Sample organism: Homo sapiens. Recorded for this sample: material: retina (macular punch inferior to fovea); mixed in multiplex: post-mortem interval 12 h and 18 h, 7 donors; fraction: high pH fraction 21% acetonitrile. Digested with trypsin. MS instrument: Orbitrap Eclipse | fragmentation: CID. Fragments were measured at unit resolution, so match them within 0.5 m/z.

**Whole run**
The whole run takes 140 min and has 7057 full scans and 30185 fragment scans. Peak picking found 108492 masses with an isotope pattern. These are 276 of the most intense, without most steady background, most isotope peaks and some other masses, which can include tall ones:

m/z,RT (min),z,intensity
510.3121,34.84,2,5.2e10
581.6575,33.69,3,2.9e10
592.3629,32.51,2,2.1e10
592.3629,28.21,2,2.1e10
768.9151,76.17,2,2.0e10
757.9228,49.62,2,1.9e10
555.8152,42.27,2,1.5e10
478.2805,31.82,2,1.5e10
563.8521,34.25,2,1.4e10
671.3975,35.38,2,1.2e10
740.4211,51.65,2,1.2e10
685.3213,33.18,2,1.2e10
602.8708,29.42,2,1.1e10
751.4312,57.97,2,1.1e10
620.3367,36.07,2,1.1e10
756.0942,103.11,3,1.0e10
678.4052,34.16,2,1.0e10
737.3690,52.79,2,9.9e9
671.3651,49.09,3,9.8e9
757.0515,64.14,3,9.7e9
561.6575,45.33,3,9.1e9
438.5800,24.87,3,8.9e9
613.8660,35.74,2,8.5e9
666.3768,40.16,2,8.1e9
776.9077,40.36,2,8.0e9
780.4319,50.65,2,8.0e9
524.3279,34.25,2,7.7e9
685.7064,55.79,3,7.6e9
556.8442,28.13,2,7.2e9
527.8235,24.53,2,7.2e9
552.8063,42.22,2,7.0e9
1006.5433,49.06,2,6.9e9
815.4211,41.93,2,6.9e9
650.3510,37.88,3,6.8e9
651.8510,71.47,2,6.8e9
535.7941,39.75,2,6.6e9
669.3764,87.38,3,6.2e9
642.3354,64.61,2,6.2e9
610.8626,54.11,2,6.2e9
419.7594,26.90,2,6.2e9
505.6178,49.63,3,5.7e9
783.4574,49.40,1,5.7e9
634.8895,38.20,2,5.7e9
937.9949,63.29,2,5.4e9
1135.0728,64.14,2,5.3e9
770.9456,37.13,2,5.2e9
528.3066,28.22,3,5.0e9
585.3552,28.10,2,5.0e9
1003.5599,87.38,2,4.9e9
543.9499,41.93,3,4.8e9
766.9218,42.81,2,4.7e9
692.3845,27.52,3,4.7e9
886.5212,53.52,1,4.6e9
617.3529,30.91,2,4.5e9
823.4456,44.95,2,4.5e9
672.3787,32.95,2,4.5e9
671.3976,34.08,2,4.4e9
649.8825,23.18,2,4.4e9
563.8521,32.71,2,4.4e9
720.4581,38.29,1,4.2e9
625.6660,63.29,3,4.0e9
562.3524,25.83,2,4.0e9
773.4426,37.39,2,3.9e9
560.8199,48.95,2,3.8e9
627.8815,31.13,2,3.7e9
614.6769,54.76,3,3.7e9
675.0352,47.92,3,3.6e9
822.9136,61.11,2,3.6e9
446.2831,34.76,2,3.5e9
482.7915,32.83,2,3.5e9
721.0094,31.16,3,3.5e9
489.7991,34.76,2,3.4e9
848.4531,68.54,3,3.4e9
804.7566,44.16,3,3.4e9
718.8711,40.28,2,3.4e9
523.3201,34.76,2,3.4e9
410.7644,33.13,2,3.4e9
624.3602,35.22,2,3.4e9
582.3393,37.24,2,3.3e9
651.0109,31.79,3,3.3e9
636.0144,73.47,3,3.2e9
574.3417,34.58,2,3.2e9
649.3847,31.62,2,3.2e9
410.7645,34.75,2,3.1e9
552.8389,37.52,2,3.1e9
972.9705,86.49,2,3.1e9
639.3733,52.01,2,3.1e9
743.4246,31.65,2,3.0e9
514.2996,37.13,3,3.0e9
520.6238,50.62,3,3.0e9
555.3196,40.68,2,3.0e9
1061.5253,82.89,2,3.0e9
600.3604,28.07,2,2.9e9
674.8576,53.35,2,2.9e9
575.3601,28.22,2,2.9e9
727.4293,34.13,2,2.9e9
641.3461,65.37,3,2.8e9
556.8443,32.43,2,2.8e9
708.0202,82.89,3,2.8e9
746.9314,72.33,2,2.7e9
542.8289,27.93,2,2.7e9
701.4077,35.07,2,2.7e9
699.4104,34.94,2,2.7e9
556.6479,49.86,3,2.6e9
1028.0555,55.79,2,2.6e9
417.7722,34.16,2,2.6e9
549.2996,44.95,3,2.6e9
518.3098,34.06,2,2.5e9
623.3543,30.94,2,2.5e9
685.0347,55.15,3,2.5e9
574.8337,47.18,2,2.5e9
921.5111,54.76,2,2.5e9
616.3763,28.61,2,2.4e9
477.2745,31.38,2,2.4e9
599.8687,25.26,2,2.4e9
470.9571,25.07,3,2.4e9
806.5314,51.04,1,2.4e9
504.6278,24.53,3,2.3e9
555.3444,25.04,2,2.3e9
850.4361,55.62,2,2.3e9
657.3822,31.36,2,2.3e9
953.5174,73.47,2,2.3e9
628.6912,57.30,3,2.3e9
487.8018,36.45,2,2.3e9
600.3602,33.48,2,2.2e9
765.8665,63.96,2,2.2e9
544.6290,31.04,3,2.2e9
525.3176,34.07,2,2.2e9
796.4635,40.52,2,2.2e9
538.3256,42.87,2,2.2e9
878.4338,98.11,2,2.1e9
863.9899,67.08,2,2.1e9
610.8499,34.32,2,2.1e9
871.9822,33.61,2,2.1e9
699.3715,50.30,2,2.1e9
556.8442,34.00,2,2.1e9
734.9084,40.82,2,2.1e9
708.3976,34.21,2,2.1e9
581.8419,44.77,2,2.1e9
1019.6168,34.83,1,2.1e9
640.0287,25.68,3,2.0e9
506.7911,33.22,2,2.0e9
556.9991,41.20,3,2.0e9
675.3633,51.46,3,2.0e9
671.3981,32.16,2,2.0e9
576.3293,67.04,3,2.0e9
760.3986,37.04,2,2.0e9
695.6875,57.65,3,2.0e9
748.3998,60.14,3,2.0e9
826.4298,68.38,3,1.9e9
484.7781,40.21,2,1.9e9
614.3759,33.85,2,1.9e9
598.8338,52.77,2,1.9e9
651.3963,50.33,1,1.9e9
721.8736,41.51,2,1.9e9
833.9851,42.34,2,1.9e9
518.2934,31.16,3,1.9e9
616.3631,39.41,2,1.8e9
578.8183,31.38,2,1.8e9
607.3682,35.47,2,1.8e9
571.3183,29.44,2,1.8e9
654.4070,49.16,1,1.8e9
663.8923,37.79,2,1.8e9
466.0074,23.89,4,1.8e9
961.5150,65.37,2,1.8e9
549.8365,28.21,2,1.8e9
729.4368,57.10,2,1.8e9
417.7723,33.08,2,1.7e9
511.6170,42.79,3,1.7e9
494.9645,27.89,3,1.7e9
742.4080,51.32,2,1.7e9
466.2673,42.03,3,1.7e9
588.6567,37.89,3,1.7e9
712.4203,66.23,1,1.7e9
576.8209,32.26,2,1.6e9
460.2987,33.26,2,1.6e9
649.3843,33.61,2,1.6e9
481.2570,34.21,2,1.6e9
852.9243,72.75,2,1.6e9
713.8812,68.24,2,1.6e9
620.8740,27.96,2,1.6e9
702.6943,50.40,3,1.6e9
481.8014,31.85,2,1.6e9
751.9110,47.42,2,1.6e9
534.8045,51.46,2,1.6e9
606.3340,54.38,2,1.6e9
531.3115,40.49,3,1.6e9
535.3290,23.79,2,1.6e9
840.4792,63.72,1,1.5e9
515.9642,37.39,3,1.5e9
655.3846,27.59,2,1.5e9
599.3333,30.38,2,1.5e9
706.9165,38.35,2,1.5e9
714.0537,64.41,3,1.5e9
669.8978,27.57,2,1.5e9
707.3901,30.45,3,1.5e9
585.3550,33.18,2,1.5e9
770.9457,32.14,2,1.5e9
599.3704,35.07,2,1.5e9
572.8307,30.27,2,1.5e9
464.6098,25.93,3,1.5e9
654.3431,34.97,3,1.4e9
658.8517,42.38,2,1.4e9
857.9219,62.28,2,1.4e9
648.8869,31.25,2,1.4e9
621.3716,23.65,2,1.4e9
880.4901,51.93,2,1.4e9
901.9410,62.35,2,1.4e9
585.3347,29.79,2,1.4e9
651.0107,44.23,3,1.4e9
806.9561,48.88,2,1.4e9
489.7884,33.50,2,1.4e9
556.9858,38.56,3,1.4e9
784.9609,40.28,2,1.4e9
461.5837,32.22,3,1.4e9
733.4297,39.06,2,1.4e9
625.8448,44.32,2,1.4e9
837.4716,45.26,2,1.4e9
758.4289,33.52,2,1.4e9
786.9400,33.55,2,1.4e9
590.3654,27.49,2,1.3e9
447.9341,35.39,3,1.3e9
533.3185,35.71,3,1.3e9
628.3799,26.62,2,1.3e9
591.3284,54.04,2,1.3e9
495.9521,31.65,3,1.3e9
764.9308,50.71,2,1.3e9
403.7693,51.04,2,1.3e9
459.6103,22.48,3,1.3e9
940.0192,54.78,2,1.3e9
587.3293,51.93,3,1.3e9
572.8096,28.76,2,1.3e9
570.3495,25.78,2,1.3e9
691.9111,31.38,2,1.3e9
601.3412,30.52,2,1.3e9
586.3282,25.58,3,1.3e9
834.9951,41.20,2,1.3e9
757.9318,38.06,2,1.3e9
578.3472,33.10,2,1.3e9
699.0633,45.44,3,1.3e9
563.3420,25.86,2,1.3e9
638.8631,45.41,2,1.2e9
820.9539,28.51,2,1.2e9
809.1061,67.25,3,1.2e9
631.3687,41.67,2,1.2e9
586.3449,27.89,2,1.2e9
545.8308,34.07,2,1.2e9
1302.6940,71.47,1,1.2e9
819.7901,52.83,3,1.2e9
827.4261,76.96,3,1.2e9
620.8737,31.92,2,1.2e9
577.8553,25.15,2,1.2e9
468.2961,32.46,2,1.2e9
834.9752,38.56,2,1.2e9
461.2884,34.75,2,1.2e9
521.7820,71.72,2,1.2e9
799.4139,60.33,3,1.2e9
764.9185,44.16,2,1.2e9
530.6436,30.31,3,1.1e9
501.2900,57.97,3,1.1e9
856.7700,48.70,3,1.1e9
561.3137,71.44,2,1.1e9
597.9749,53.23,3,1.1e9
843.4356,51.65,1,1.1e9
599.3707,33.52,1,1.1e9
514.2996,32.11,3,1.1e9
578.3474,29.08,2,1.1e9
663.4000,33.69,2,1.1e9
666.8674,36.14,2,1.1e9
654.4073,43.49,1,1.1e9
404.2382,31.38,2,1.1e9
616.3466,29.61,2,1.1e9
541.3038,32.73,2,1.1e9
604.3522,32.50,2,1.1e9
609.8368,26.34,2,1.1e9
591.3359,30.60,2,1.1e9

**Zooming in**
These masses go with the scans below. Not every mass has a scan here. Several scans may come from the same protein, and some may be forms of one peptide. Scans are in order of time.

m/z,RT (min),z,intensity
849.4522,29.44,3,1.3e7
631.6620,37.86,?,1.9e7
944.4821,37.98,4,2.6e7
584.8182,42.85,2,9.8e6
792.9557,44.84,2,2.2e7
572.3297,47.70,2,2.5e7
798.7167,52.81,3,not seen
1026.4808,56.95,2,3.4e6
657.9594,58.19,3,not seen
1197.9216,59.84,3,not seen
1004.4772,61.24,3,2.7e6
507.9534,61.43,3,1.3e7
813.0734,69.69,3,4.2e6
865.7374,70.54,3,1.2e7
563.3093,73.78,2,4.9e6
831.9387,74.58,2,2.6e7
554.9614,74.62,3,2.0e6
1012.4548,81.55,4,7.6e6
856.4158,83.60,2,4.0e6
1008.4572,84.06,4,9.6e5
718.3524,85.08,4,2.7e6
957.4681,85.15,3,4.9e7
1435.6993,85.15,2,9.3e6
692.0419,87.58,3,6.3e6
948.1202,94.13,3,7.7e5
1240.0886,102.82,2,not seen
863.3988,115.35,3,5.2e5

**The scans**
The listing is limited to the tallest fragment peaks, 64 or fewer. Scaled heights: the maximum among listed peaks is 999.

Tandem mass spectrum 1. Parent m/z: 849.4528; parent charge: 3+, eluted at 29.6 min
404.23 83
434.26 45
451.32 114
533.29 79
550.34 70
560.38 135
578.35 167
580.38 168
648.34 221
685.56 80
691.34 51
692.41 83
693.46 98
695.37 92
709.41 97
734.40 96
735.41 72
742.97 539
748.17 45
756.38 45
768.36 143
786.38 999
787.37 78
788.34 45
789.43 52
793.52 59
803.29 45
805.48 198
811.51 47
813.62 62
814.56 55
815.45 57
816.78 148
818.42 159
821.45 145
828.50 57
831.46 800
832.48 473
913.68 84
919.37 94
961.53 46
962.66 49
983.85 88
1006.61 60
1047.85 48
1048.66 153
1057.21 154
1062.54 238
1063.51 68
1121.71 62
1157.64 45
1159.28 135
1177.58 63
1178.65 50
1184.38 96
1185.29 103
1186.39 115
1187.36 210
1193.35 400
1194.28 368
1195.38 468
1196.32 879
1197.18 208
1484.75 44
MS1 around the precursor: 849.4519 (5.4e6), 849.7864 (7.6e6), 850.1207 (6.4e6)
Ranked matches:
1. [TMTpro]-ETSVSK[TMTpro]EDTDHEEK[TMTpro] - 99%
From: PC4 and SFRS1-interacting protein (PSIP1, O75475)
Ions assigned:
m/z 451.32: y1
m/z 580.38: y2
m/z 685.56: b7++
m/z 691.34: y3-H2O
m/z 692.41: y3-NH3
m/z 693.46: a4 or b13-H2O+++
m/z 709.41: y3
m/z 734.40: b8-NH3++ or b8-H2O++
m/z 742.97: b8++
m/z 793.52: b9++
m/z 828.50: y4-H2O
m/z 913.68: y10++
m/z 919.37: b11++
m/z 961.53: y5
m/z 983.85: b12++
m/z 1006.61: y12++
m/z 1048.66: b13++
m/z 1057.21: y13++
m/z 1062.54: y6
m/z 1063.51: y6 isotope
m/z 1177.58: y7
m/z 1178.65: y7 isotope
m/z 1484.75: b8

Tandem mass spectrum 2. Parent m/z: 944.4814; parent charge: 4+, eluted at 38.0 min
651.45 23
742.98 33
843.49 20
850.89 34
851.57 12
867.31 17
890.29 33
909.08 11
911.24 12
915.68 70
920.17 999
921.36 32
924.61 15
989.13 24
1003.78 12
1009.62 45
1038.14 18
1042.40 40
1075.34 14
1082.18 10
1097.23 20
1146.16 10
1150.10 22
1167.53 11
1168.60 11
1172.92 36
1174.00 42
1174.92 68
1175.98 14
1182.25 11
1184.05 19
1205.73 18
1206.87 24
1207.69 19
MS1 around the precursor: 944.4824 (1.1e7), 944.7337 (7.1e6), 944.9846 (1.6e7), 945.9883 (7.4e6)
Ranked matches:
1. [TMTpro]-ETSVSK[TMTpro]EDTDHEEK[TMTpro]AS[Phospho]NEDVTK[TMTpro] - 25%
From: PC4 and SFRS1-interacting protein (PSIP1, O75475), if the peptide is right
Ions assigned:
m/z 651.45: y3
m/z 742.98: b8++
m/z 850.89: b10++
m/z 890.29: b16-H3PO4+++
m/z 920.17: parent-H3PO4++++
m/z 989.13: y12-H3PO4++
m/z 1009.62: y6
m/z 1097.23: y14-H3PO4++

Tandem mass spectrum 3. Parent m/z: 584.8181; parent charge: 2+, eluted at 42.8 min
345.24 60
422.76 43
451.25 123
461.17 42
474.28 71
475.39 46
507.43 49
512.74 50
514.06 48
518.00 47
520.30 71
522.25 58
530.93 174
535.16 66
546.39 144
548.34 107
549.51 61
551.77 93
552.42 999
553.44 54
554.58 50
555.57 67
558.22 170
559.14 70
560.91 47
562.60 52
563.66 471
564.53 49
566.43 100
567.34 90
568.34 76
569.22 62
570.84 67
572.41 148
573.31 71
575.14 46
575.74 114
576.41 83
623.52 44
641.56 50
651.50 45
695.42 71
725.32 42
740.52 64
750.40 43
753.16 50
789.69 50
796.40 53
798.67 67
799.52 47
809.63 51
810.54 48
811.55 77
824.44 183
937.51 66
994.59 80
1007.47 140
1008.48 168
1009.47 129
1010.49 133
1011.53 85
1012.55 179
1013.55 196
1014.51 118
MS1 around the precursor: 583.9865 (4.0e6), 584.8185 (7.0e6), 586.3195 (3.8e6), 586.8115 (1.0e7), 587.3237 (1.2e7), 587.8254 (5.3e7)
Ranked matches:
1. [TMTpro]-NFEELGR - 90%
From: Carotenoid-cleaving dioxygenase, mitochondrial (BCO2, Q9BYV7)
Ions assigned:
m/z 345.24: y3
m/z 474.28: y4
m/z 548.34: b2-H2O
m/z 566.43: b2
m/z 575.74: parent-H2O++
m/z 695.42: b3
m/z 750.40: y6
m/z 824.44: b4
m/z 937.51: b5
m/z 994.59: b6

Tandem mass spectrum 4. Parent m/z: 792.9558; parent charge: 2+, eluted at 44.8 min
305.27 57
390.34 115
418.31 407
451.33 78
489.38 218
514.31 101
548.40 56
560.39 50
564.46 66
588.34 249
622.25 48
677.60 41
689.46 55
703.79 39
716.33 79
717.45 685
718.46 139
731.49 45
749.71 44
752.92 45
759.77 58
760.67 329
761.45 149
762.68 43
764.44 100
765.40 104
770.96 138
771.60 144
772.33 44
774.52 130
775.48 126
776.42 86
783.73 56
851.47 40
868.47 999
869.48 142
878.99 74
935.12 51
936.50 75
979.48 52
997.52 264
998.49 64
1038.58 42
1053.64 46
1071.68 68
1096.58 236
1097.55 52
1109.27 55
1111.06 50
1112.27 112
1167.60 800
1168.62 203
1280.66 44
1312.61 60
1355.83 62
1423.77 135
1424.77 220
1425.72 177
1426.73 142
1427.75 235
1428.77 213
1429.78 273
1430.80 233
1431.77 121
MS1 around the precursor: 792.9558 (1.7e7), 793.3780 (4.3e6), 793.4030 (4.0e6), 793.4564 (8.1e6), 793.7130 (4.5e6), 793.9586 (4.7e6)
Ranked matches:
1. [TMTpro]-IAVQ[Deamidated]PGTVGPQGR - 99%
From: Collagen alpha-2(IV) chain (COL4A2, P08572)
Ions assigned:
m/z 390.34: a1
m/z 418.31: b1
m/z 489.38: b2
m/z 514.31: y5
m/z 560.39: a3
m/z 588.34: b3
m/z 689.46: a4
m/z 717.45: b4
m/z 718.46: b4 isotope
m/z 771.60: y8
m/z 851.47: y9-NH3
m/z 868.47: y9
m/z 869.48: y9 isotope
m/z 979.48: y10-H2O
m/z 997.52: y10
m/z 998.49: y10 isotope
m/z 1053.64: b8-H2O
m/z 1071.68: b8
m/z 1096.58: y11
m/z 1097.55: y11 isotope
m/z 1167.60: y12
m/z 1168.62: y12 isotope

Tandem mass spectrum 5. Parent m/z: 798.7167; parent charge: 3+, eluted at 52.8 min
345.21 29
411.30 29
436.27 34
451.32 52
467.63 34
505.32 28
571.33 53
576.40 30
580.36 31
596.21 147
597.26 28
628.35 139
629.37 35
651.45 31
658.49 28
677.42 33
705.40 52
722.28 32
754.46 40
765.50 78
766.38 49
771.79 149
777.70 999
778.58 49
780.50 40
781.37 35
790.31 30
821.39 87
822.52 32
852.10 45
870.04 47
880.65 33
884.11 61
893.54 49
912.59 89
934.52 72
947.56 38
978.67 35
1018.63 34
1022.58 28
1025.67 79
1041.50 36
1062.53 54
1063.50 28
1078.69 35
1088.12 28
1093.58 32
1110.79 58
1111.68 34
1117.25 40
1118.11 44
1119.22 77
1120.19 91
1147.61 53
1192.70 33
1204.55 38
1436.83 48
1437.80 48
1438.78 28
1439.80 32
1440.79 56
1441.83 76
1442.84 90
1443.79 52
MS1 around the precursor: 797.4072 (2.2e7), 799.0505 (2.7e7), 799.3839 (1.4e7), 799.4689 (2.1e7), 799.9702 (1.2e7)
Ranked matches:
1. [TMTpro]-MC[Carbamidomethyl]PQLQQYEM[Oxidation]HGPEGLR - 99%
From: Alpha-2-macroglobulin (A2M, P01023)
Ions assigned:
m/z 345.21: y3
m/z 436.27: b1
m/z 571.33: y5
m/z 596.21: b2
m/z 597.26: b2 isotope
m/z 628.35: y6
m/z 629.37: y6 isotope
m/z 677.42: b8++
m/z 765.50: y7
m/z 766.38: y7 isotope
m/z 821.39: b4
m/z 822.52: b4 isotope
m/z 884.11: b11++
m/z 912.59: b12++ or y8
m/z 934.52: b5
m/z 1025.67: b14++
m/z 1041.50: y9
m/z 1062.53: b6
m/z 1063.50: b6 isotope
m/z 1204.55: y10

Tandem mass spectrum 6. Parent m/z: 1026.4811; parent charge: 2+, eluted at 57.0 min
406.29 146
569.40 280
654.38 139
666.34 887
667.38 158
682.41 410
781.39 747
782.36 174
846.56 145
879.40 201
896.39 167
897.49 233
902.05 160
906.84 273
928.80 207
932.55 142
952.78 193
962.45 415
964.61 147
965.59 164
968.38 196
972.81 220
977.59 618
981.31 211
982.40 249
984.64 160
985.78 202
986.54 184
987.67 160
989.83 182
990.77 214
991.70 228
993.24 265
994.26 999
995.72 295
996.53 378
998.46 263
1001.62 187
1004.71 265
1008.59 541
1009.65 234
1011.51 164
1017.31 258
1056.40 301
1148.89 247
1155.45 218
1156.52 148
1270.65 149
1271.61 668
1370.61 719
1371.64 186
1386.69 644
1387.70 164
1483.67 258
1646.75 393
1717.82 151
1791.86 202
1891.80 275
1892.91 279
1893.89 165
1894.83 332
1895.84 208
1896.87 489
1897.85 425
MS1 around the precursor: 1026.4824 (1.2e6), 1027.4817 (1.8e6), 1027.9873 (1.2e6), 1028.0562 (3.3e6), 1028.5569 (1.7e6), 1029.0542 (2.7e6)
Ranked matches:
1. [TMTpro]-TYISQVC[Carbamidomethyl]DDTMVC[Carbamidomethyl]R - 99%
From: Armadillo repeat-containing X-linked protein 1 (ARMCX1, Q9P291)
Ions assigned:
m/z 406.29: b1
m/z 569.40: b2
m/z 654.38: a3
m/z 666.34: y5
m/z 667.38: y5 isotope
m/z 682.41: b3
m/z 781.39: y6
m/z 782.36: y6 isotope
m/z 879.40: y7-NH3 or b5-H2O
m/z 896.39: y7
m/z 897.49: b5
m/z 996.53: b6
m/z 1017.31: parent-H2O++
m/z 1056.40: y8
m/z 1155.45: y9
m/z 1156.52: y9 isotope
m/z 1271.61: b8
m/z 1370.61: y11
m/z 1371.64: y11 isotope
m/z 1386.69: b9
m/z 1387.70: b9 isotope
m/z 1483.67: y12
m/z 1646.75: y13
m/z 1717.82: b12

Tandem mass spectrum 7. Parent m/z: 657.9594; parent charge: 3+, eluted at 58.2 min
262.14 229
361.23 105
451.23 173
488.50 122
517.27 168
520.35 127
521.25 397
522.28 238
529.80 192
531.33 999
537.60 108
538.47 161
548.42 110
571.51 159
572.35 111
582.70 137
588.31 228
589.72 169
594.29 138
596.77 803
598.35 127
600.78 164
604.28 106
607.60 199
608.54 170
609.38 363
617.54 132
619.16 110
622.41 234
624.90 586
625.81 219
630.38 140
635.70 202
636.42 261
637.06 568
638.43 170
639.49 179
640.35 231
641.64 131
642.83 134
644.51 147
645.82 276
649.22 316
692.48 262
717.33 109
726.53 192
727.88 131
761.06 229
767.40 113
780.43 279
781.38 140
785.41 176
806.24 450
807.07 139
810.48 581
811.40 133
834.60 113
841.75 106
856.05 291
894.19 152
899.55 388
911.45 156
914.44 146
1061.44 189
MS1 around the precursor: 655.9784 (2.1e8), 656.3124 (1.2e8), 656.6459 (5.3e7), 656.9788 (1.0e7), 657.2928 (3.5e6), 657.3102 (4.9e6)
Ranked matches:
1. [TMTpro]-ETSYEM[Oxidation]MMQC[Carbamidomethyl]VSR - 99%
From: Mitochondrial carrier homolog 1 (MTCH1, Q9NZJ7)
Ions assigned:
m/z 262.14: y2
m/z 361.23: y3
m/z 517.27: b2-H2O
m/z 521.25: y4
m/z 529.80: y8++
m/z 531.33: b6++
m/z 594.29: y9++ or a3
m/z 596.77: b7++
m/z 604.28: b3-H2O
m/z 622.41: b3
m/z 649.22: y5
m/z 726.53: b9++
m/z 767.40: b4-H2O
m/z 780.43: y6
m/z 781.38: y6 isotope
m/z 785.41: b4
m/z 806.24: b10++
m/z 856.05: b11++
m/z 899.55: b12++
m/z 911.45: y7
m/z 914.44: b5
m/z 1061.44: b6

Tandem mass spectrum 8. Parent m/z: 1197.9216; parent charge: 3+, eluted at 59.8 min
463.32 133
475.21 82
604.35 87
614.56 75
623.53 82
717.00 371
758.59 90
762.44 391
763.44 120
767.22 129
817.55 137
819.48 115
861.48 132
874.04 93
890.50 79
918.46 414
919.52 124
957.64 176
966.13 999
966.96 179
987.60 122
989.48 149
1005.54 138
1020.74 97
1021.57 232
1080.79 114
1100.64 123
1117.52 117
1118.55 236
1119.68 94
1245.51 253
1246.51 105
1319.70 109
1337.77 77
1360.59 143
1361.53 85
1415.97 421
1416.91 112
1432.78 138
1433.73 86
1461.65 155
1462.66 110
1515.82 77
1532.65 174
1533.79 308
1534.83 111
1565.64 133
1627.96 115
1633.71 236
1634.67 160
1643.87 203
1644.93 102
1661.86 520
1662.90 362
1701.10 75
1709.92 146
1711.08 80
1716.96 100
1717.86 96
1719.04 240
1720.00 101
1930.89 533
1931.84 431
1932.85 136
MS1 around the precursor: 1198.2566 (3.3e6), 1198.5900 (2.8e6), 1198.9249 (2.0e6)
Ranked matches:
1. [TMTpro]-GTPSDGVSLSNLTQPSLTATDQQQQEEHYR - 99%
From: Regulation of nuclear pre-mRNA domain-containing protein 2 (RPRD2, Q5VT52)
Ions assigned:
m/z 463.32: b2
m/z 475.21: y3
m/z 604.35: y4
m/z 614.56: y9-H2O++
m/z 623.53: y9++
m/z 717.00: b12++
m/z 762.44: b5
m/z 763.44: b5 isotope
m/z 817.55: y13++
m/z 819.48: b6
m/z 861.48: y6
m/z 874.04: y14++
m/z 890.50: a7
m/z 918.46: b7
m/z 919.52: b7 isotope
m/z 966.13: y16++
m/z 987.60: b8-H2O
m/z 989.48: y7
m/z 1005.54: b8
m/z 1080.79: y18++
m/z 1100.64: b9-H2O
m/z 1117.52: y8
m/z 1118.55: b9
m/z 1119.68: b9 isotope
m/z 1245.51: y9
m/z 1246.51: y9 isotope
m/z 1319.70: b11
m/z 1337.77: y23++
m/z 1360.59: y10
m/z 1361.53: y10 isotope
m/z 1415.97: y25++
m/z 1432.78: b12
m/z 1433.73: b12 isotope
m/z 1461.65: y11
m/z 1462.66: y11 isotope
m/z 1515.82: b13-H2O
m/z 1532.65: y12
m/z 1533.79: b13
m/z 1534.83: b13 isotope
m/z 1565.64: y28++
m/z 1627.96: b28++
m/z 1633.71: y13
m/z 1634.67: y13 isotope
m/z 1643.87: b14-H2O
m/z 1644.93: b14-H2O isotope
m/z 1661.86: b14
m/z 1662.90: b14 isotope
m/z 1701.10: b29-NH3++
m/z 1930.89: y16
m/z 1931.84: y16 isotope

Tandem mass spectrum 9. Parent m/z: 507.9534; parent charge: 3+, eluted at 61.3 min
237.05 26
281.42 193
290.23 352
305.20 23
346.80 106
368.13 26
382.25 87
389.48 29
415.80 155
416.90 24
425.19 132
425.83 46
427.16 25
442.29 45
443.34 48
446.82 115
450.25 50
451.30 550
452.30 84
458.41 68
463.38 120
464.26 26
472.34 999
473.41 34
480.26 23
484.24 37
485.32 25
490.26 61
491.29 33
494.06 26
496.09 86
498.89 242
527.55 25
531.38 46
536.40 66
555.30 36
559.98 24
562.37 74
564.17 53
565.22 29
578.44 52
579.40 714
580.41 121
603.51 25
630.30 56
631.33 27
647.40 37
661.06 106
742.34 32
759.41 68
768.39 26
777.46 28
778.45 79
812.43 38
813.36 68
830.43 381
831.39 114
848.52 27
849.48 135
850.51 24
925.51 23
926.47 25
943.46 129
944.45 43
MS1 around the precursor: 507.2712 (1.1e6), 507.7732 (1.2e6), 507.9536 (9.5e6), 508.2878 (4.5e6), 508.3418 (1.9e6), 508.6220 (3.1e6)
Ranked matches: no peptide assigned

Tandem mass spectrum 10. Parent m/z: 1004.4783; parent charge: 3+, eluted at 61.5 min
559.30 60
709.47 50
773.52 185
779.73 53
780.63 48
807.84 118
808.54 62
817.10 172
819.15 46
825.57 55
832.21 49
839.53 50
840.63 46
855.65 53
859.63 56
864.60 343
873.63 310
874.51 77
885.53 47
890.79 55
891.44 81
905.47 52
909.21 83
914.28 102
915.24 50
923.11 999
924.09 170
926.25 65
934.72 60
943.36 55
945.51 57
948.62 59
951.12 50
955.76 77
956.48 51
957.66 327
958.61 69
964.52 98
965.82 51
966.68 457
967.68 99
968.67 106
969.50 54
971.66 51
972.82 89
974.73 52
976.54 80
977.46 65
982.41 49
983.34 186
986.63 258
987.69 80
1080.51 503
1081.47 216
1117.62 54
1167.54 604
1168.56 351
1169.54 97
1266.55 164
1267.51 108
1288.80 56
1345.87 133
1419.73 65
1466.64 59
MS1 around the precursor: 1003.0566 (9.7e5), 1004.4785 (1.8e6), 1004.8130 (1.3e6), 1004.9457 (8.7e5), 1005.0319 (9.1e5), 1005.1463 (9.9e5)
Ranked matches:
1. [TMTpro]-LM[Oxidation]HTAAGDEGGGQSLVSPGSC[Carbamidomethyl]LEDFR - 98%
From: Collagen alpha-2(IV) chain (COL4A2, P08572)
Ions assigned:
m/z 559.30: b8++
m/z 709.47: b12++
m/z 773.52: b13++
m/z 807.84: b14-H2O++
m/z 817.10: b14++
m/z 839.53: y6
m/z 864.60: b15-H2O++
m/z 873.63: b15++
m/z 923.11: b16++
m/z 945.51: b6
m/z 957.66: b17-H2O++
m/z 966.68: b17++
m/z 983.34: y8
m/z 1080.51: y9
m/z 1081.47: y9 isotope
m/z 1117.62: b8
m/z 1167.54: y10
m/z 1168.56: y10 isotope
m/z 1266.55: y11
m/z 1267.51: y11 isotope
m/z 1345.87: b24++
m/z 1466.64: y13

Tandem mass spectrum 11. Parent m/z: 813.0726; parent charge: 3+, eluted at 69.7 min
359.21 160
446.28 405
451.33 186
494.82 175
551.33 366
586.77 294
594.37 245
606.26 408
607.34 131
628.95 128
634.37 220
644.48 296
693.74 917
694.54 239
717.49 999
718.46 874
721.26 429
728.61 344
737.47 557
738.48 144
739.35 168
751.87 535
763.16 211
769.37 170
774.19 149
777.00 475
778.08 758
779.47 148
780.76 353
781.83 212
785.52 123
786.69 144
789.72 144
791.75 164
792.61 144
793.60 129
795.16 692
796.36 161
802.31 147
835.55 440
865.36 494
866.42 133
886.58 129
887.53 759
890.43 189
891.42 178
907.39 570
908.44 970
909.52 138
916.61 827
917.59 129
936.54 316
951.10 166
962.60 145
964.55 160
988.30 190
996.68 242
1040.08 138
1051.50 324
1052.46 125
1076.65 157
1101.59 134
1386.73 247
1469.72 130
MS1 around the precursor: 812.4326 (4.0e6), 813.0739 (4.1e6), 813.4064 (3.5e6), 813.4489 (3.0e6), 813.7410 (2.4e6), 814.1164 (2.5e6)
Ranked matches:
1. [TMTpro]-SLEPQEIADVSVQMC[Carbamidomethyl]SPSR - 99%
From: Protein ILRUN (ILRUN, Q9H6K1)
Ions assigned:
m/z 359.21: y3
m/z 446.28: y4
m/z 494.82: b6++
m/z 606.26: y5
m/z 607.34: y5 isotope
m/z 634.37: b3
m/z 644.48: b9++
m/z 693.74: b10++
m/z 728.61: b11-H2O++
m/z 737.47: b11++
m/z 778.08: b12-H2O++
m/z 865.36: y7
m/z 866.42: y7 isotope
m/z 907.39: b14-H2O++
m/z 916.61: b14++
m/z 964.55: y8
m/z 996.68: b15++
m/z 1040.08: b16++
m/z 1051.50: y9
m/z 1052.46: y9 isotope
m/z 1101.59: b7
m/z 1386.73: b10

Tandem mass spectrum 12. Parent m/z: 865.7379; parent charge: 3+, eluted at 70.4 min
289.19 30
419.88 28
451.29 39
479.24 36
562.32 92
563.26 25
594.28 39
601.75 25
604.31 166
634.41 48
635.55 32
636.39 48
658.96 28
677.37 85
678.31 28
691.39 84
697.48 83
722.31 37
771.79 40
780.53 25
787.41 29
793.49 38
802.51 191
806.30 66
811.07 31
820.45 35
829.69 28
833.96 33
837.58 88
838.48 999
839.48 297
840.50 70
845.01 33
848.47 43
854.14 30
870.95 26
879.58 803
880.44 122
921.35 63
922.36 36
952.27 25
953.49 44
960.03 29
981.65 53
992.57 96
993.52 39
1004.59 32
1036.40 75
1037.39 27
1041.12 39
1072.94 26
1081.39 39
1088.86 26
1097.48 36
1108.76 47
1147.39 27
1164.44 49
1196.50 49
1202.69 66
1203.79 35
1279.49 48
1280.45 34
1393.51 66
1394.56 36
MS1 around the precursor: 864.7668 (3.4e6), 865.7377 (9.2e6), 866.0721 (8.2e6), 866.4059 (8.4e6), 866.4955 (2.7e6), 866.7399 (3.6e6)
Ranked matches:
1. [TMTpro]-DLTGFPGPLNDQDN[Deamidated]EDC[Carbamidomethyl]INR - 98%
From: Alpha-2-macroglobulin (A2M, P01023)
Ions assigned:
m/z 289.19: y2
m/z 562.32: y4
m/z 563.26: y4 isotope
m/z 634.41: b3
m/z 658.96: b10++
m/z 677.37: y5
m/z 678.31: y5 isotope
m/z 691.39: b4
m/z 697.48: y11++
m/z 780.53: b12++
m/z 802.51: y13++
m/z 806.30: y6
m/z 820.45: b5-H2O
m/z 838.48: b5
m/z 839.48: b5 isotope
m/z 879.58: y15++
m/z 921.35: y7
m/z 922.36: y7 isotope
m/z 960.03: b15++
m/z 981.65: y17++
m/z 992.57: b7
m/z 993.52: b7 isotope
m/z 1036.40: y8
m/z 1037.39: y8 isotope
m/z 1097.48: b17++
m/z 1147.39: y9-NH3
m/z 1164.44: y9
m/z 1202.69: b9
m/z 1203.79: b9 isotope
m/z 1279.49: y10
m/z 1280.45: y10 isotope
m/z 1393.51: y11
m/z 1394.56: y11 isotope

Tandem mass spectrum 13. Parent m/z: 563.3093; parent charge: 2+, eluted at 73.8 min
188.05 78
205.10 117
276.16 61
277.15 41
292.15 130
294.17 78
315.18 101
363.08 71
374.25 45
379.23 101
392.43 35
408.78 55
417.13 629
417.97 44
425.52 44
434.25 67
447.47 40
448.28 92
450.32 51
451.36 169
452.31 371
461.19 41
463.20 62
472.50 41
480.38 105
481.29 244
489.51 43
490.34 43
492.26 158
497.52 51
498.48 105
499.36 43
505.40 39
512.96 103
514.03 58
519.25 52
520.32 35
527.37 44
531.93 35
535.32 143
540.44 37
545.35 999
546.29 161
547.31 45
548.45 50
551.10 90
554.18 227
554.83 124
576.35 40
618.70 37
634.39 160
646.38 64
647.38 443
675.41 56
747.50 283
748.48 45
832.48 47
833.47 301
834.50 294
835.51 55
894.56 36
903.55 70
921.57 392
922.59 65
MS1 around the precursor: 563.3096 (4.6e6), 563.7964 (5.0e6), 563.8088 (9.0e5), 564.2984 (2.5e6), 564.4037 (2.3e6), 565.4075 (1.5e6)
Ranked matches:
1. [TMTpro]-ETVLSSW - 99%
From: Calcium-dependent secretion activator 1 (CADPS, Q9ULU8) (or a close relative)
Ions assigned:
m/z 205.10: y1
m/z 292.15: y2
m/z 379.23: y3
m/z 434.25: b1
m/z 492.26: y4
m/z 535.32: b2
m/z 554.18: parent-H2O++
m/z 634.39: b3
m/z 747.50: b4
m/z 748.48: b4 isotope
m/z 903.55: b6-H2O
m/z 921.57: b6
m/z 922.59: b6 isotope

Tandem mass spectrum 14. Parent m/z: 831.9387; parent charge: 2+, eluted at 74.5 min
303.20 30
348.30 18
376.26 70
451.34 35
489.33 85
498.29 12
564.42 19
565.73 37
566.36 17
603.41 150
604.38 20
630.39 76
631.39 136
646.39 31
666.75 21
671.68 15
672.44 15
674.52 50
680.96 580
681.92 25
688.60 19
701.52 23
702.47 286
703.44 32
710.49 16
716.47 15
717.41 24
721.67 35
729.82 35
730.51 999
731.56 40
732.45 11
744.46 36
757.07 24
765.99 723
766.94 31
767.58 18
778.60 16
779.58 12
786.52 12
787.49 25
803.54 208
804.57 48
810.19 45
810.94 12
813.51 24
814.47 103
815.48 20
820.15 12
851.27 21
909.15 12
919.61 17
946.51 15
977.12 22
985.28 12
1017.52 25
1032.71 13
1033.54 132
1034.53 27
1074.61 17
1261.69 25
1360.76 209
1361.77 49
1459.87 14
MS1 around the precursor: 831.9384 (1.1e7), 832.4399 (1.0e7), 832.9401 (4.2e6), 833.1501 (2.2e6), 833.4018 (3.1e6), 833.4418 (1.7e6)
Ranked matches:
1. [TMTpro]-DLIADSNPMVVAN - 90%
From: AP-2 complex subunit beta (AP2B1, P63010)
Ions assigned:
m/z 303.20: y3
m/z 630.39: y6
m/z 646.39: b3
m/z 717.41: b4
m/z 744.46: y7
m/z 813.51: y8-H2O
m/z 814.47: b5-H2O or y8-NH3
m/z 1017.52: y10
m/z 1033.54: b7
m/z 1034.53: b7 isotope
m/z 1261.69: b9
m/z 1360.76: b10
m/z 1361.77: b10 isotope
m/z 1459.87: b11

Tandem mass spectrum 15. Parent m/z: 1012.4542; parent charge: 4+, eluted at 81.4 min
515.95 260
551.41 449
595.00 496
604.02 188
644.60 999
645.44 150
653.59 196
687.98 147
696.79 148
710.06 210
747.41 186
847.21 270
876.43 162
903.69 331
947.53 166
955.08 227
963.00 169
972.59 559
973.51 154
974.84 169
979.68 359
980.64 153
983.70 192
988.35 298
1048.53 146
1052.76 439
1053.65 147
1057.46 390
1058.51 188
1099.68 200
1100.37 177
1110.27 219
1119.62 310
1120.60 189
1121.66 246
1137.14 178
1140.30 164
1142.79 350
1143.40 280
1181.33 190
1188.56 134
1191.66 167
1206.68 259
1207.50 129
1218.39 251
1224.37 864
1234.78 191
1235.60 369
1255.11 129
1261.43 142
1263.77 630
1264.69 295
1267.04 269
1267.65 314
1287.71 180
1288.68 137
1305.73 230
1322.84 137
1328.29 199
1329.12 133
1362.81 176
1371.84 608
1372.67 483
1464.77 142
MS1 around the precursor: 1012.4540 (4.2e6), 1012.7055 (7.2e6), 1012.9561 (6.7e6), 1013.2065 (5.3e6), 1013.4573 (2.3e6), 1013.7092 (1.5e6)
Ranked matches:
1. [TMTpro]-LTVEEATASVSEGGGLQGISM[Oxidation]K[TMTpro]DS[Phospho]DEEDEEDD - 55%
2. [TMTpro]-LTVEEATASVSEGGGLQGIS[Phospho]M[Oxidation]K[TMTpro]DSDEEDEEDD - 25%
The peaks do not settle the modification site.
From: Calcium-dependent secretion activator 1 (CADPS, Q9ULU8), if the peptide is right
Ions assigned, assuming the first:
m/z 747.41: b4
m/z 876.43: b5
m/z 903.69: b16++
m/z 947.53: b6
m/z 972.59: y13++
m/z 988.35: parent-H3PO4++++
m/z 1048.53: b7
m/z 1052.76: b19++
m/z 1057.46: y15++
m/z 1119.62: b8
m/z 1120.60: b8 isotope
m/z 1121.66: y16++
m/z 1188.56: b9-H2O
m/z 1206.68: b9 or y18++
m/z 1263.77: y20++
m/z 1287.71: b10-H2O
m/z 1288.68: b10-H2O isotope
m/z 1305.73: b10
m/z 1322.84: y22-H3PO4++
m/z 1328.29: y21++
m/z 1371.84: y22++
m/z 1464.77: y24++

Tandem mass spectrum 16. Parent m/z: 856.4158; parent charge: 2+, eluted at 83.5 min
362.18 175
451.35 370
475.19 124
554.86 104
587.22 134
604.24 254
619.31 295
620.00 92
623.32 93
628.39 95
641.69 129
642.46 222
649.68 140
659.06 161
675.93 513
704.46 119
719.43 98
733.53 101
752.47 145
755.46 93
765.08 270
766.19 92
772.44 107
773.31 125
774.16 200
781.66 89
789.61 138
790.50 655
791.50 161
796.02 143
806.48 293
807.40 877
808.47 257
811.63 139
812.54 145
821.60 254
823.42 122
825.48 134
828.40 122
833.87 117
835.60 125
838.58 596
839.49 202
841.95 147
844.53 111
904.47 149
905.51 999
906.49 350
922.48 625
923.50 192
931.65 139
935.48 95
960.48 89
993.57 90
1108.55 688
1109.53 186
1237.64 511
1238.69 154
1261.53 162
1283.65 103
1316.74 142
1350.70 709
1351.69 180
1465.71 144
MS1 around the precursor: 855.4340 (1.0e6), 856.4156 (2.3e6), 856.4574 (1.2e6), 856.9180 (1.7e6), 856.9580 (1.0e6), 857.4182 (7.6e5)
Ranked matches:
1. [TMTpro]-GFNEGLWEIDNN - 99%
From: PC4 and SFRS1-interacting protein (PSIP1, O75475)
Ions assigned:
m/z 362.18: y3 or b1
m/z 475.19: y4
m/z 587.22: y5-NH3
m/z 604.24: y5
m/z 623.32: b3
m/z 752.47: b4
m/z 773.31: y6-NH3
m/z 790.50: y6
m/z 791.50: y6 isotope
m/z 904.47: b6-H2O
m/z 905.51: b6-NH3
m/z 906.49: b6-NH3 isotope
m/z 922.48: b6
m/z 923.50: b6 isotope
m/z 960.48: y8
m/z 1108.55: b7
m/z 1109.53: b7 isotope
m/z 1237.64: b8
m/z 1238.69: b8 isotope
m/z 1350.70: b9 or y11
m/z 1465.71: b10

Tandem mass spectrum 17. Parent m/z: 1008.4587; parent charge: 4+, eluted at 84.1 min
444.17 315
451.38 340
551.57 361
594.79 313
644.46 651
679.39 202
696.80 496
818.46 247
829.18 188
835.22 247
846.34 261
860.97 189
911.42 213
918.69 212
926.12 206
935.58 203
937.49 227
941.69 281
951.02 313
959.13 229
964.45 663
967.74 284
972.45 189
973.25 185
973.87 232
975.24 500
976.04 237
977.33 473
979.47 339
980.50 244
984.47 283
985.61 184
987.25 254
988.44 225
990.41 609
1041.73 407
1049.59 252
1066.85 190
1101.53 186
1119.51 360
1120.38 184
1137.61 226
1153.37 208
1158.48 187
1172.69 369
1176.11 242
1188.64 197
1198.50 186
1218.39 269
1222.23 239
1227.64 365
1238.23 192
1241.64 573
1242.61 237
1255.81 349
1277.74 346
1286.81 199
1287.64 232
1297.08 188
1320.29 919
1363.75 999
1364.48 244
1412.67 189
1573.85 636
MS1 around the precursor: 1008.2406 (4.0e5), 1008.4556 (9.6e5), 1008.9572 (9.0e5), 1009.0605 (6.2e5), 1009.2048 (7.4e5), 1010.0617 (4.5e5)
Ranked matches:
1. [TMTpro]-LTVEEATASVSEGGGLQGISMK[TMTpro]DS[Phospho]DEEDEEDD - 40%
2. [TMTpro]-LTVEEATASVSEGGGLQGIS[Phospho]MK[TMTpro]DSDEEDEEDD - 25%
The peaks do not settle the modification site.
From: Calcium-dependent secretion activator 1 (CADPS, Q9ULU8), if the peptide is right
Ions assigned, assuming the first:
m/z 964.45: y13++
m/z 967.74: b17++
m/z 987.25: b18-H2O++
m/z 1049.59: y15++
m/z 1101.53: b8-H2O
m/z 1119.51: b8
m/z 1120.38: b8 isotope
m/z 1188.64: b9-H2O
m/z 1198.50: y18++
m/z 1255.81: y20++
m/z 1287.64: b10-H2O
m/z 1320.29: y21++
m/z 1363.75: y22++

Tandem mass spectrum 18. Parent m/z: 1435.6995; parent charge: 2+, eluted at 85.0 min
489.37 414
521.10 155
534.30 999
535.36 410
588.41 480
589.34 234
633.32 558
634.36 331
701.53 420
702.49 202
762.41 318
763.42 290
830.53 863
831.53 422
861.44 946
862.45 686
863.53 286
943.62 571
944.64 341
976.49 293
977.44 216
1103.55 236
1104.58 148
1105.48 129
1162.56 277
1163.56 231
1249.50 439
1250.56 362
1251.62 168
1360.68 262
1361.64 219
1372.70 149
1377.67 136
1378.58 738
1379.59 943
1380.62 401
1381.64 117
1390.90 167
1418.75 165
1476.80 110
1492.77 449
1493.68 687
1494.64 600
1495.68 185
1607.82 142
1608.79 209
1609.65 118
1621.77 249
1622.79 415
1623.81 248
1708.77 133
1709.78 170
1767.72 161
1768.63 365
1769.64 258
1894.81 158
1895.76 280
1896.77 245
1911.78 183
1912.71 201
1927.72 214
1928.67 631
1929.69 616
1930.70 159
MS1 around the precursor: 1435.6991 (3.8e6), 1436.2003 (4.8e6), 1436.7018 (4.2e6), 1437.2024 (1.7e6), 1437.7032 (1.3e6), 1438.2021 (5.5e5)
Ranked matches:
1. [TMTpro]-ALVLELC[Carbamidomethyl]C[Carbamidomethyl]NDESGEDVEVPYVR - 99%
From: Ubiquitin-like modifier-activating enzyme 1 (UBA1, P22314)
Ions assigned:
m/z 489.37: b2
m/z 534.30: y4
m/z 535.36: y4 isotope
m/z 588.41: b3
m/z 589.34: b3 isotope
m/z 633.32: y5
m/z 701.53: b4
m/z 702.49: b4 isotope
m/z 762.41: y6
m/z 830.53: b5
m/z 831.53: b5 isotope
m/z 861.44: y7
m/z 943.62: b6
m/z 944.64: b6 isotope
m/z 976.49: y8
m/z 977.44: y8 isotope
m/z 1103.55: b7
m/z 1104.58: b7 isotope
m/z 1162.56: y10
m/z 1163.56: y10 isotope
m/z 1249.50: y11
m/z 1250.56: y11 isotope
m/z 1360.68: b9-NH3 or y12-H2O
m/z 1377.67: b9
m/z 1378.58: y12
m/z 1492.77: b10
m/z 1493.68: y13
m/z 1494.64: y13 isotope
m/z 1607.82: y14
m/z 1621.77: b11
m/z 1708.77: b12
m/z 1709.78: b12 isotope
m/z 1767.72: y15
m/z 1894.81: b14
m/z 1927.72: y16

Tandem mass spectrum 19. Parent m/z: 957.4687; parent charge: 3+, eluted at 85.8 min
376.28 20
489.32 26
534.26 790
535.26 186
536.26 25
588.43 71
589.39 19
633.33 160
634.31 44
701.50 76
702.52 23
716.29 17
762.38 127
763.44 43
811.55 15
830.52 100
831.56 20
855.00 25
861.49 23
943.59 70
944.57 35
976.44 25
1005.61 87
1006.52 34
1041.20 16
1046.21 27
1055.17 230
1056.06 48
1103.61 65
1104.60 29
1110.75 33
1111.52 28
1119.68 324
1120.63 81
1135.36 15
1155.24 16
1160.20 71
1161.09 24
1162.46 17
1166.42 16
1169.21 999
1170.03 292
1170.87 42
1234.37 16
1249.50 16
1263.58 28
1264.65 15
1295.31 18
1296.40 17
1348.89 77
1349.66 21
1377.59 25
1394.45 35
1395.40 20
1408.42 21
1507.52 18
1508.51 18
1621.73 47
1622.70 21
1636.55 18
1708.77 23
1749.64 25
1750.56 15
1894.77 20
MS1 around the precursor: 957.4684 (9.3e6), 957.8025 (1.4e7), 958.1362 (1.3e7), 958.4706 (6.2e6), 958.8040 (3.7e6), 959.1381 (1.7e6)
The same neutral mass as scan 18, at another charge. Recurring here: scan 18's b12, b14, y4, y5, y6, y7, y8 and y11.
Ranked matches:
1. [TMTpro]-ALVLELC[Carbamidomethyl]C[Carbamidomethyl]NDESGEDVEVPYVR - 99%
From: Ubiquitin-like modifier-activating enzyme 1 (UBA1, P22314)
Ions assigned:
m/z 376.28: b1
m/z 489.32: b2
m/z 534.26: y4
m/z 535.26: y4 isotope
m/z 588.43: b3
m/z 589.39: b3 isotope
m/z 633.33: y5
m/z 634.31: y5 isotope
m/z 701.50: b4
m/z 702.52: b4 isotope
m/z 762.38: y6
m/z 763.44: y6 isotope
m/z 830.52: b5
m/z 831.56: b5 isotope
m/z 855.00: b12++
m/z 861.49: y7
m/z 943.59: b6
m/z 944.57: b6 isotope
m/z 976.44: y8
m/z 1005.61: b15++
m/z 1055.17: b16++
m/z 1103.61: b7
m/z 1104.60: b7 isotope
m/z 1119.68: b17++
m/z 1160.20: b18-H2O++
m/z 1169.21: b18++
m/z 1249.50: y11
m/z 1263.58: b8
m/z 1264.65: b8 isotope
m/z 1348.89: b21++
m/z 1377.59: b9
m/z 1621.73: b11
m/z 1622.70: b11 isotope
m/z 1708.77: b12
m/z 1749.64: y15-H2O
m/z 1750.56: y15-H2O isotope
m/z 1894.77: b14

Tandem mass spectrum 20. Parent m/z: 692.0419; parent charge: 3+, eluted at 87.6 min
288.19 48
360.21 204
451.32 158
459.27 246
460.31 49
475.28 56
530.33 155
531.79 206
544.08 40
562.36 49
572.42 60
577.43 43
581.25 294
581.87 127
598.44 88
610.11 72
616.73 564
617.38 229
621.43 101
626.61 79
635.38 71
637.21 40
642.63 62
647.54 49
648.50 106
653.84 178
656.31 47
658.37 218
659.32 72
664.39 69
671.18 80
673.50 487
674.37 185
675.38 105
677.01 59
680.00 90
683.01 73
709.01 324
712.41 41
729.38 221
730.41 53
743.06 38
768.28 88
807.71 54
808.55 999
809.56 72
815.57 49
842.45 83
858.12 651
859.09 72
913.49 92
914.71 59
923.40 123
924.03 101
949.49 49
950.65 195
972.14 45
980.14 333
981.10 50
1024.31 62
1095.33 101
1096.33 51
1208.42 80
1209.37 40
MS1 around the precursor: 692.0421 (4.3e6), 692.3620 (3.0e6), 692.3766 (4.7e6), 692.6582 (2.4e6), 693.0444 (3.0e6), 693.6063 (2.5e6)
Ranked matches:
1. [TMTpro]-EEDAAELVALAQAVNAR - 90%
From: Ubiquitin-like modifier-activating enzyme 1 (UBA1, P22314)
Ions assigned:
m/z 360.21: y3
m/z 459.27: y4
m/z 460.31: y4 isotope
m/z 530.33: y5
m/z 531.79: b7++
m/z 572.42: b8-H2O++
m/z 581.25: b8++
m/z 616.73: b9++
m/z 658.37: y6
m/z 659.32: y6 isotope
m/z 664.39: b10-H2O++
m/z 673.50: b10++
m/z 709.01: b11++
m/z 712.41: y7-NH3
m/z 729.38: y7
m/z 730.41: y7 isotope
m/z 808.55: b13++
m/z 842.45: y8
m/z 858.12: b14++
m/z 913.49: y9
m/z 949.49: b6
m/z 950.65: b16++

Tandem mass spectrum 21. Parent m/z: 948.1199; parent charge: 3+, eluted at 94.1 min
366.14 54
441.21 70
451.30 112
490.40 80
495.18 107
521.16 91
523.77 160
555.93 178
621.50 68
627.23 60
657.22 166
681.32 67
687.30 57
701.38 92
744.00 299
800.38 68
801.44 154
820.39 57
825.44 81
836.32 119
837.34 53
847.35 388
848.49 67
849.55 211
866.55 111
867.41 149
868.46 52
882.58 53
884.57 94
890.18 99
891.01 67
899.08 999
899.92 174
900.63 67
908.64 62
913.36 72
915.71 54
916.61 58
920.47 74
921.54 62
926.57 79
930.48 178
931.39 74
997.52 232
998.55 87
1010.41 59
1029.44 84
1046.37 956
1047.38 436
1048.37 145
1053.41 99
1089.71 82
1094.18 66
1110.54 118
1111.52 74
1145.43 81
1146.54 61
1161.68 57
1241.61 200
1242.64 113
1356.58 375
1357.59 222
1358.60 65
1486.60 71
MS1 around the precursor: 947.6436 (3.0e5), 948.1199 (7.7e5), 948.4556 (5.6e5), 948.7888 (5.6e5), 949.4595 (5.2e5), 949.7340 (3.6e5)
Ranked matches:
1. [TMTpro]-TDYLSIIMDPDEVPLDEQC[Carbamidomethyl]ER - 90%
From: Vascular endothelial growth factor receptor 1 (FLT1, P17948)
Ions assigned:
m/z 521.16: b2
m/z 523.77: y8++
m/z 555.93: b7++
m/z 744.00: y12++
m/z 801.44: y13++
m/z 836.32: y6
m/z 837.34: y6 isotope
m/z 849.55: b12++
m/z 899.08: b13++
m/z 997.52: b6
m/z 998.55: b6 isotope
m/z 1029.44: y8-NH3
m/z 1046.37: y8
m/z 1047.38: y8 isotope
m/z 1110.54: b7
m/z 1111.52: b7 isotope
m/z 1145.43: y9
m/z 1146.54: y9 isotope
m/z 1161.68: y19++
m/z 1241.61: b8
m/z 1242.64: b8 isotope
m/z 1356.58: b9
m/z 1357.59: b9 isotope
m/z 1486.60: y12

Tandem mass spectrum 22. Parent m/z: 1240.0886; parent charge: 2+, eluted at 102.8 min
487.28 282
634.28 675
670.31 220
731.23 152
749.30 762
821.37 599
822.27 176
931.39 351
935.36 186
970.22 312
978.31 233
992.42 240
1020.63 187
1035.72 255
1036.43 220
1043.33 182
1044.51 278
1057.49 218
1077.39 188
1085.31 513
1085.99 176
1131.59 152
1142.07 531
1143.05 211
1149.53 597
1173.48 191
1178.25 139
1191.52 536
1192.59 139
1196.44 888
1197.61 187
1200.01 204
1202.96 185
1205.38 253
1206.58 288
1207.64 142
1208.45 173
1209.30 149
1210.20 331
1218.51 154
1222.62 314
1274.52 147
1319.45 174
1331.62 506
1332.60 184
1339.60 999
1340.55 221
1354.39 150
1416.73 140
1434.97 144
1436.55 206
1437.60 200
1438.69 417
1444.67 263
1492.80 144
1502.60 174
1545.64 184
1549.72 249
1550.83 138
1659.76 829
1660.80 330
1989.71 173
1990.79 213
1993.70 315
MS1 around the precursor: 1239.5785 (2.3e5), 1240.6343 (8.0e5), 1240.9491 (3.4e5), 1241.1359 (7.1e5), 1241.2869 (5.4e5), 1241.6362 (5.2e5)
Ranked matches: no peptide assigned

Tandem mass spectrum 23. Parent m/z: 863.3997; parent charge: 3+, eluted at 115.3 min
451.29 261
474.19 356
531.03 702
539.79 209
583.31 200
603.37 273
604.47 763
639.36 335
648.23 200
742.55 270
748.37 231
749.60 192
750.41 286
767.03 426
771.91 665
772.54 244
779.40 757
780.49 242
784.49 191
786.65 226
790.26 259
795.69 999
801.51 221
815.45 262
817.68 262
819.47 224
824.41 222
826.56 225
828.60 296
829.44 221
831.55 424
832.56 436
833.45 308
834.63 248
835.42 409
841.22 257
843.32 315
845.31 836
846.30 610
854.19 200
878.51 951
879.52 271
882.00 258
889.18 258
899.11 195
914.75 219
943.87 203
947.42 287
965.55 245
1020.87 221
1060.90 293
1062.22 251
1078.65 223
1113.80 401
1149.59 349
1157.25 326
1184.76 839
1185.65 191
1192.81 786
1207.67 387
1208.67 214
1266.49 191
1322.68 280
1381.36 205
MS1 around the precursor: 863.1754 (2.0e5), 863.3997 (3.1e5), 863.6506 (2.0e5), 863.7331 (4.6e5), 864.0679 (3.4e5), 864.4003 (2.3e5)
Ranked matches: not identified

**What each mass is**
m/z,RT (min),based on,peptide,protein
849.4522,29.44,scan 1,[TMTpro]-ETSVSK[TMTpro]EDTDHEEK[TMTpro],PSIP1
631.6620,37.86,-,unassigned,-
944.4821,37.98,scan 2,[TMTpro]-ETSVSK[TMTpro]EDTDHEEK[TMTpro]AS[Phospho]NEDVTK[TMTpro] (only a guess),"PSIP1, if the peptide is right"
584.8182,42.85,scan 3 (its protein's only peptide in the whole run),[TMTpro]-NFEELGR,BCO2 (rests on one peptide)
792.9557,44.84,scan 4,[TMTpro]-IAVQ[Deamidated]PGTVGPQGR,COL4A2
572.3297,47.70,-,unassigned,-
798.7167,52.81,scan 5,[TMTpro]-MC[Carbamidomethyl]PQLQQYEM[Oxidation]HGPEGLR,A2M
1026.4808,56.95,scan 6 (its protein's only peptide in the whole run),[TMTpro]-TYISQVC[Carbamidomethyl]DDTMVC[Carbamidomethyl]R,ARMCX1 (rests on one peptide)
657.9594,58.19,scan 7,[TMTpro]-ETSYEM[Oxidation]MMQC[Carbamidomethyl]VSR,MTCH1
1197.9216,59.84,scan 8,[TMTpro]-GTPSDGVSLSNLTQPSLTATDQQQQEEHYR,RPRD2
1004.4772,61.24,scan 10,[TMTpro]-LM[Oxidation]HTAAGDEGGGQSLVSPGSC[Carbamidomethyl]LEDFR,COL4A2
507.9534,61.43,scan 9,unassigned,-
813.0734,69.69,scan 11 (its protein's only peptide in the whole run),[TMTpro]-SLEPQEIADVSVQMC[Carbamidomethyl]SPSR,ILRUN (rests on one peptide)
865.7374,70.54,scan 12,[TMTpro]-DLTGFPGPLNDQDN[Deamidated]EDC[Carbamidomethyl]INR,A2M
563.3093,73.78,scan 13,[TMTpro]-ETVLSSW,CADPS (or a close relative)
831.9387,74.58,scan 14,[TMTpro]-DLIADSNPMVVAN,AP2B1
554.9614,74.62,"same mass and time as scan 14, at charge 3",[TMTpro]-DLIADSNPMVVAN,AP2B1
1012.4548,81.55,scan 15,[TMTpro]-LTVEEATASVSEGGGLQGISM[Oxidation]K[TMTpro]DS[Phospho]DEEDEEDD (uncertain),"CADPS, if the peptide is right"
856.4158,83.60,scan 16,[TMTpro]-GFNEGLWEIDNN,PSIP1
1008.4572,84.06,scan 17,[TMTpro]-LTVEEATASVSEGGGLQGISMK[TMTpro]DS[Phospho]DEEDEEDD (only a guess),"CADPS, if the peptide is right"
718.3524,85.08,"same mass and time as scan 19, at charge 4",[TMTpro]-ALVLELC[Carbamidomethyl]C[Carbamidomethyl]NDESGEDVEVPYVR,UBA1
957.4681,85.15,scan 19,[TMTpro]-ALVLELC[Carbamidomethyl]C[Carbamidomethyl]NDESGEDVEVPYVR,UBA1
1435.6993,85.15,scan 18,[TMTpro]-ALVLELC[Carbamidomethyl]C[Carbamidomethyl]NDESGEDVEVPYVR,UBA1
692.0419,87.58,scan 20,[TMTpro]-EEDAAELVALAQAVNAR,UBA1
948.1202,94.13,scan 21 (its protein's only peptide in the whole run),[TMTpro]-TDYLSIIMDPDEVPLDEQC[Carbamidomethyl]ER,FLT1 (rests on one peptide)
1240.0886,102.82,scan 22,unassigned,-
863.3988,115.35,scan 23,unassigned,-

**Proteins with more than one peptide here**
- Scans 1 and 16: 2 peptides of PC4 and SFRS1-interacting protein (PSIP1, O75475). These scans cover residues 76-87 and 114-127 of its 530 residues. Scan 2 may belong here too.
- Scans 4 and 10: 2 peptides of Collagen alpha-2(IV) chain (COL4A2, P08572). These scans cover residues 1397-1409 and 1626-1651 of its 1712 residues.
- Scans 5 and 12: 2 peptides of Alpha-2-macroglobulin (A2M, P01023). These scans cover residues 626-645 and 688-704 of its 1474 residues.
- Scans 18, 19 and 20: 2 peptides of Ubiquitin-like modifier-activating enzyme 1 (UBA1, P22314). These scans cover residues 352-368 and 1033-1054 of its 1058 residues.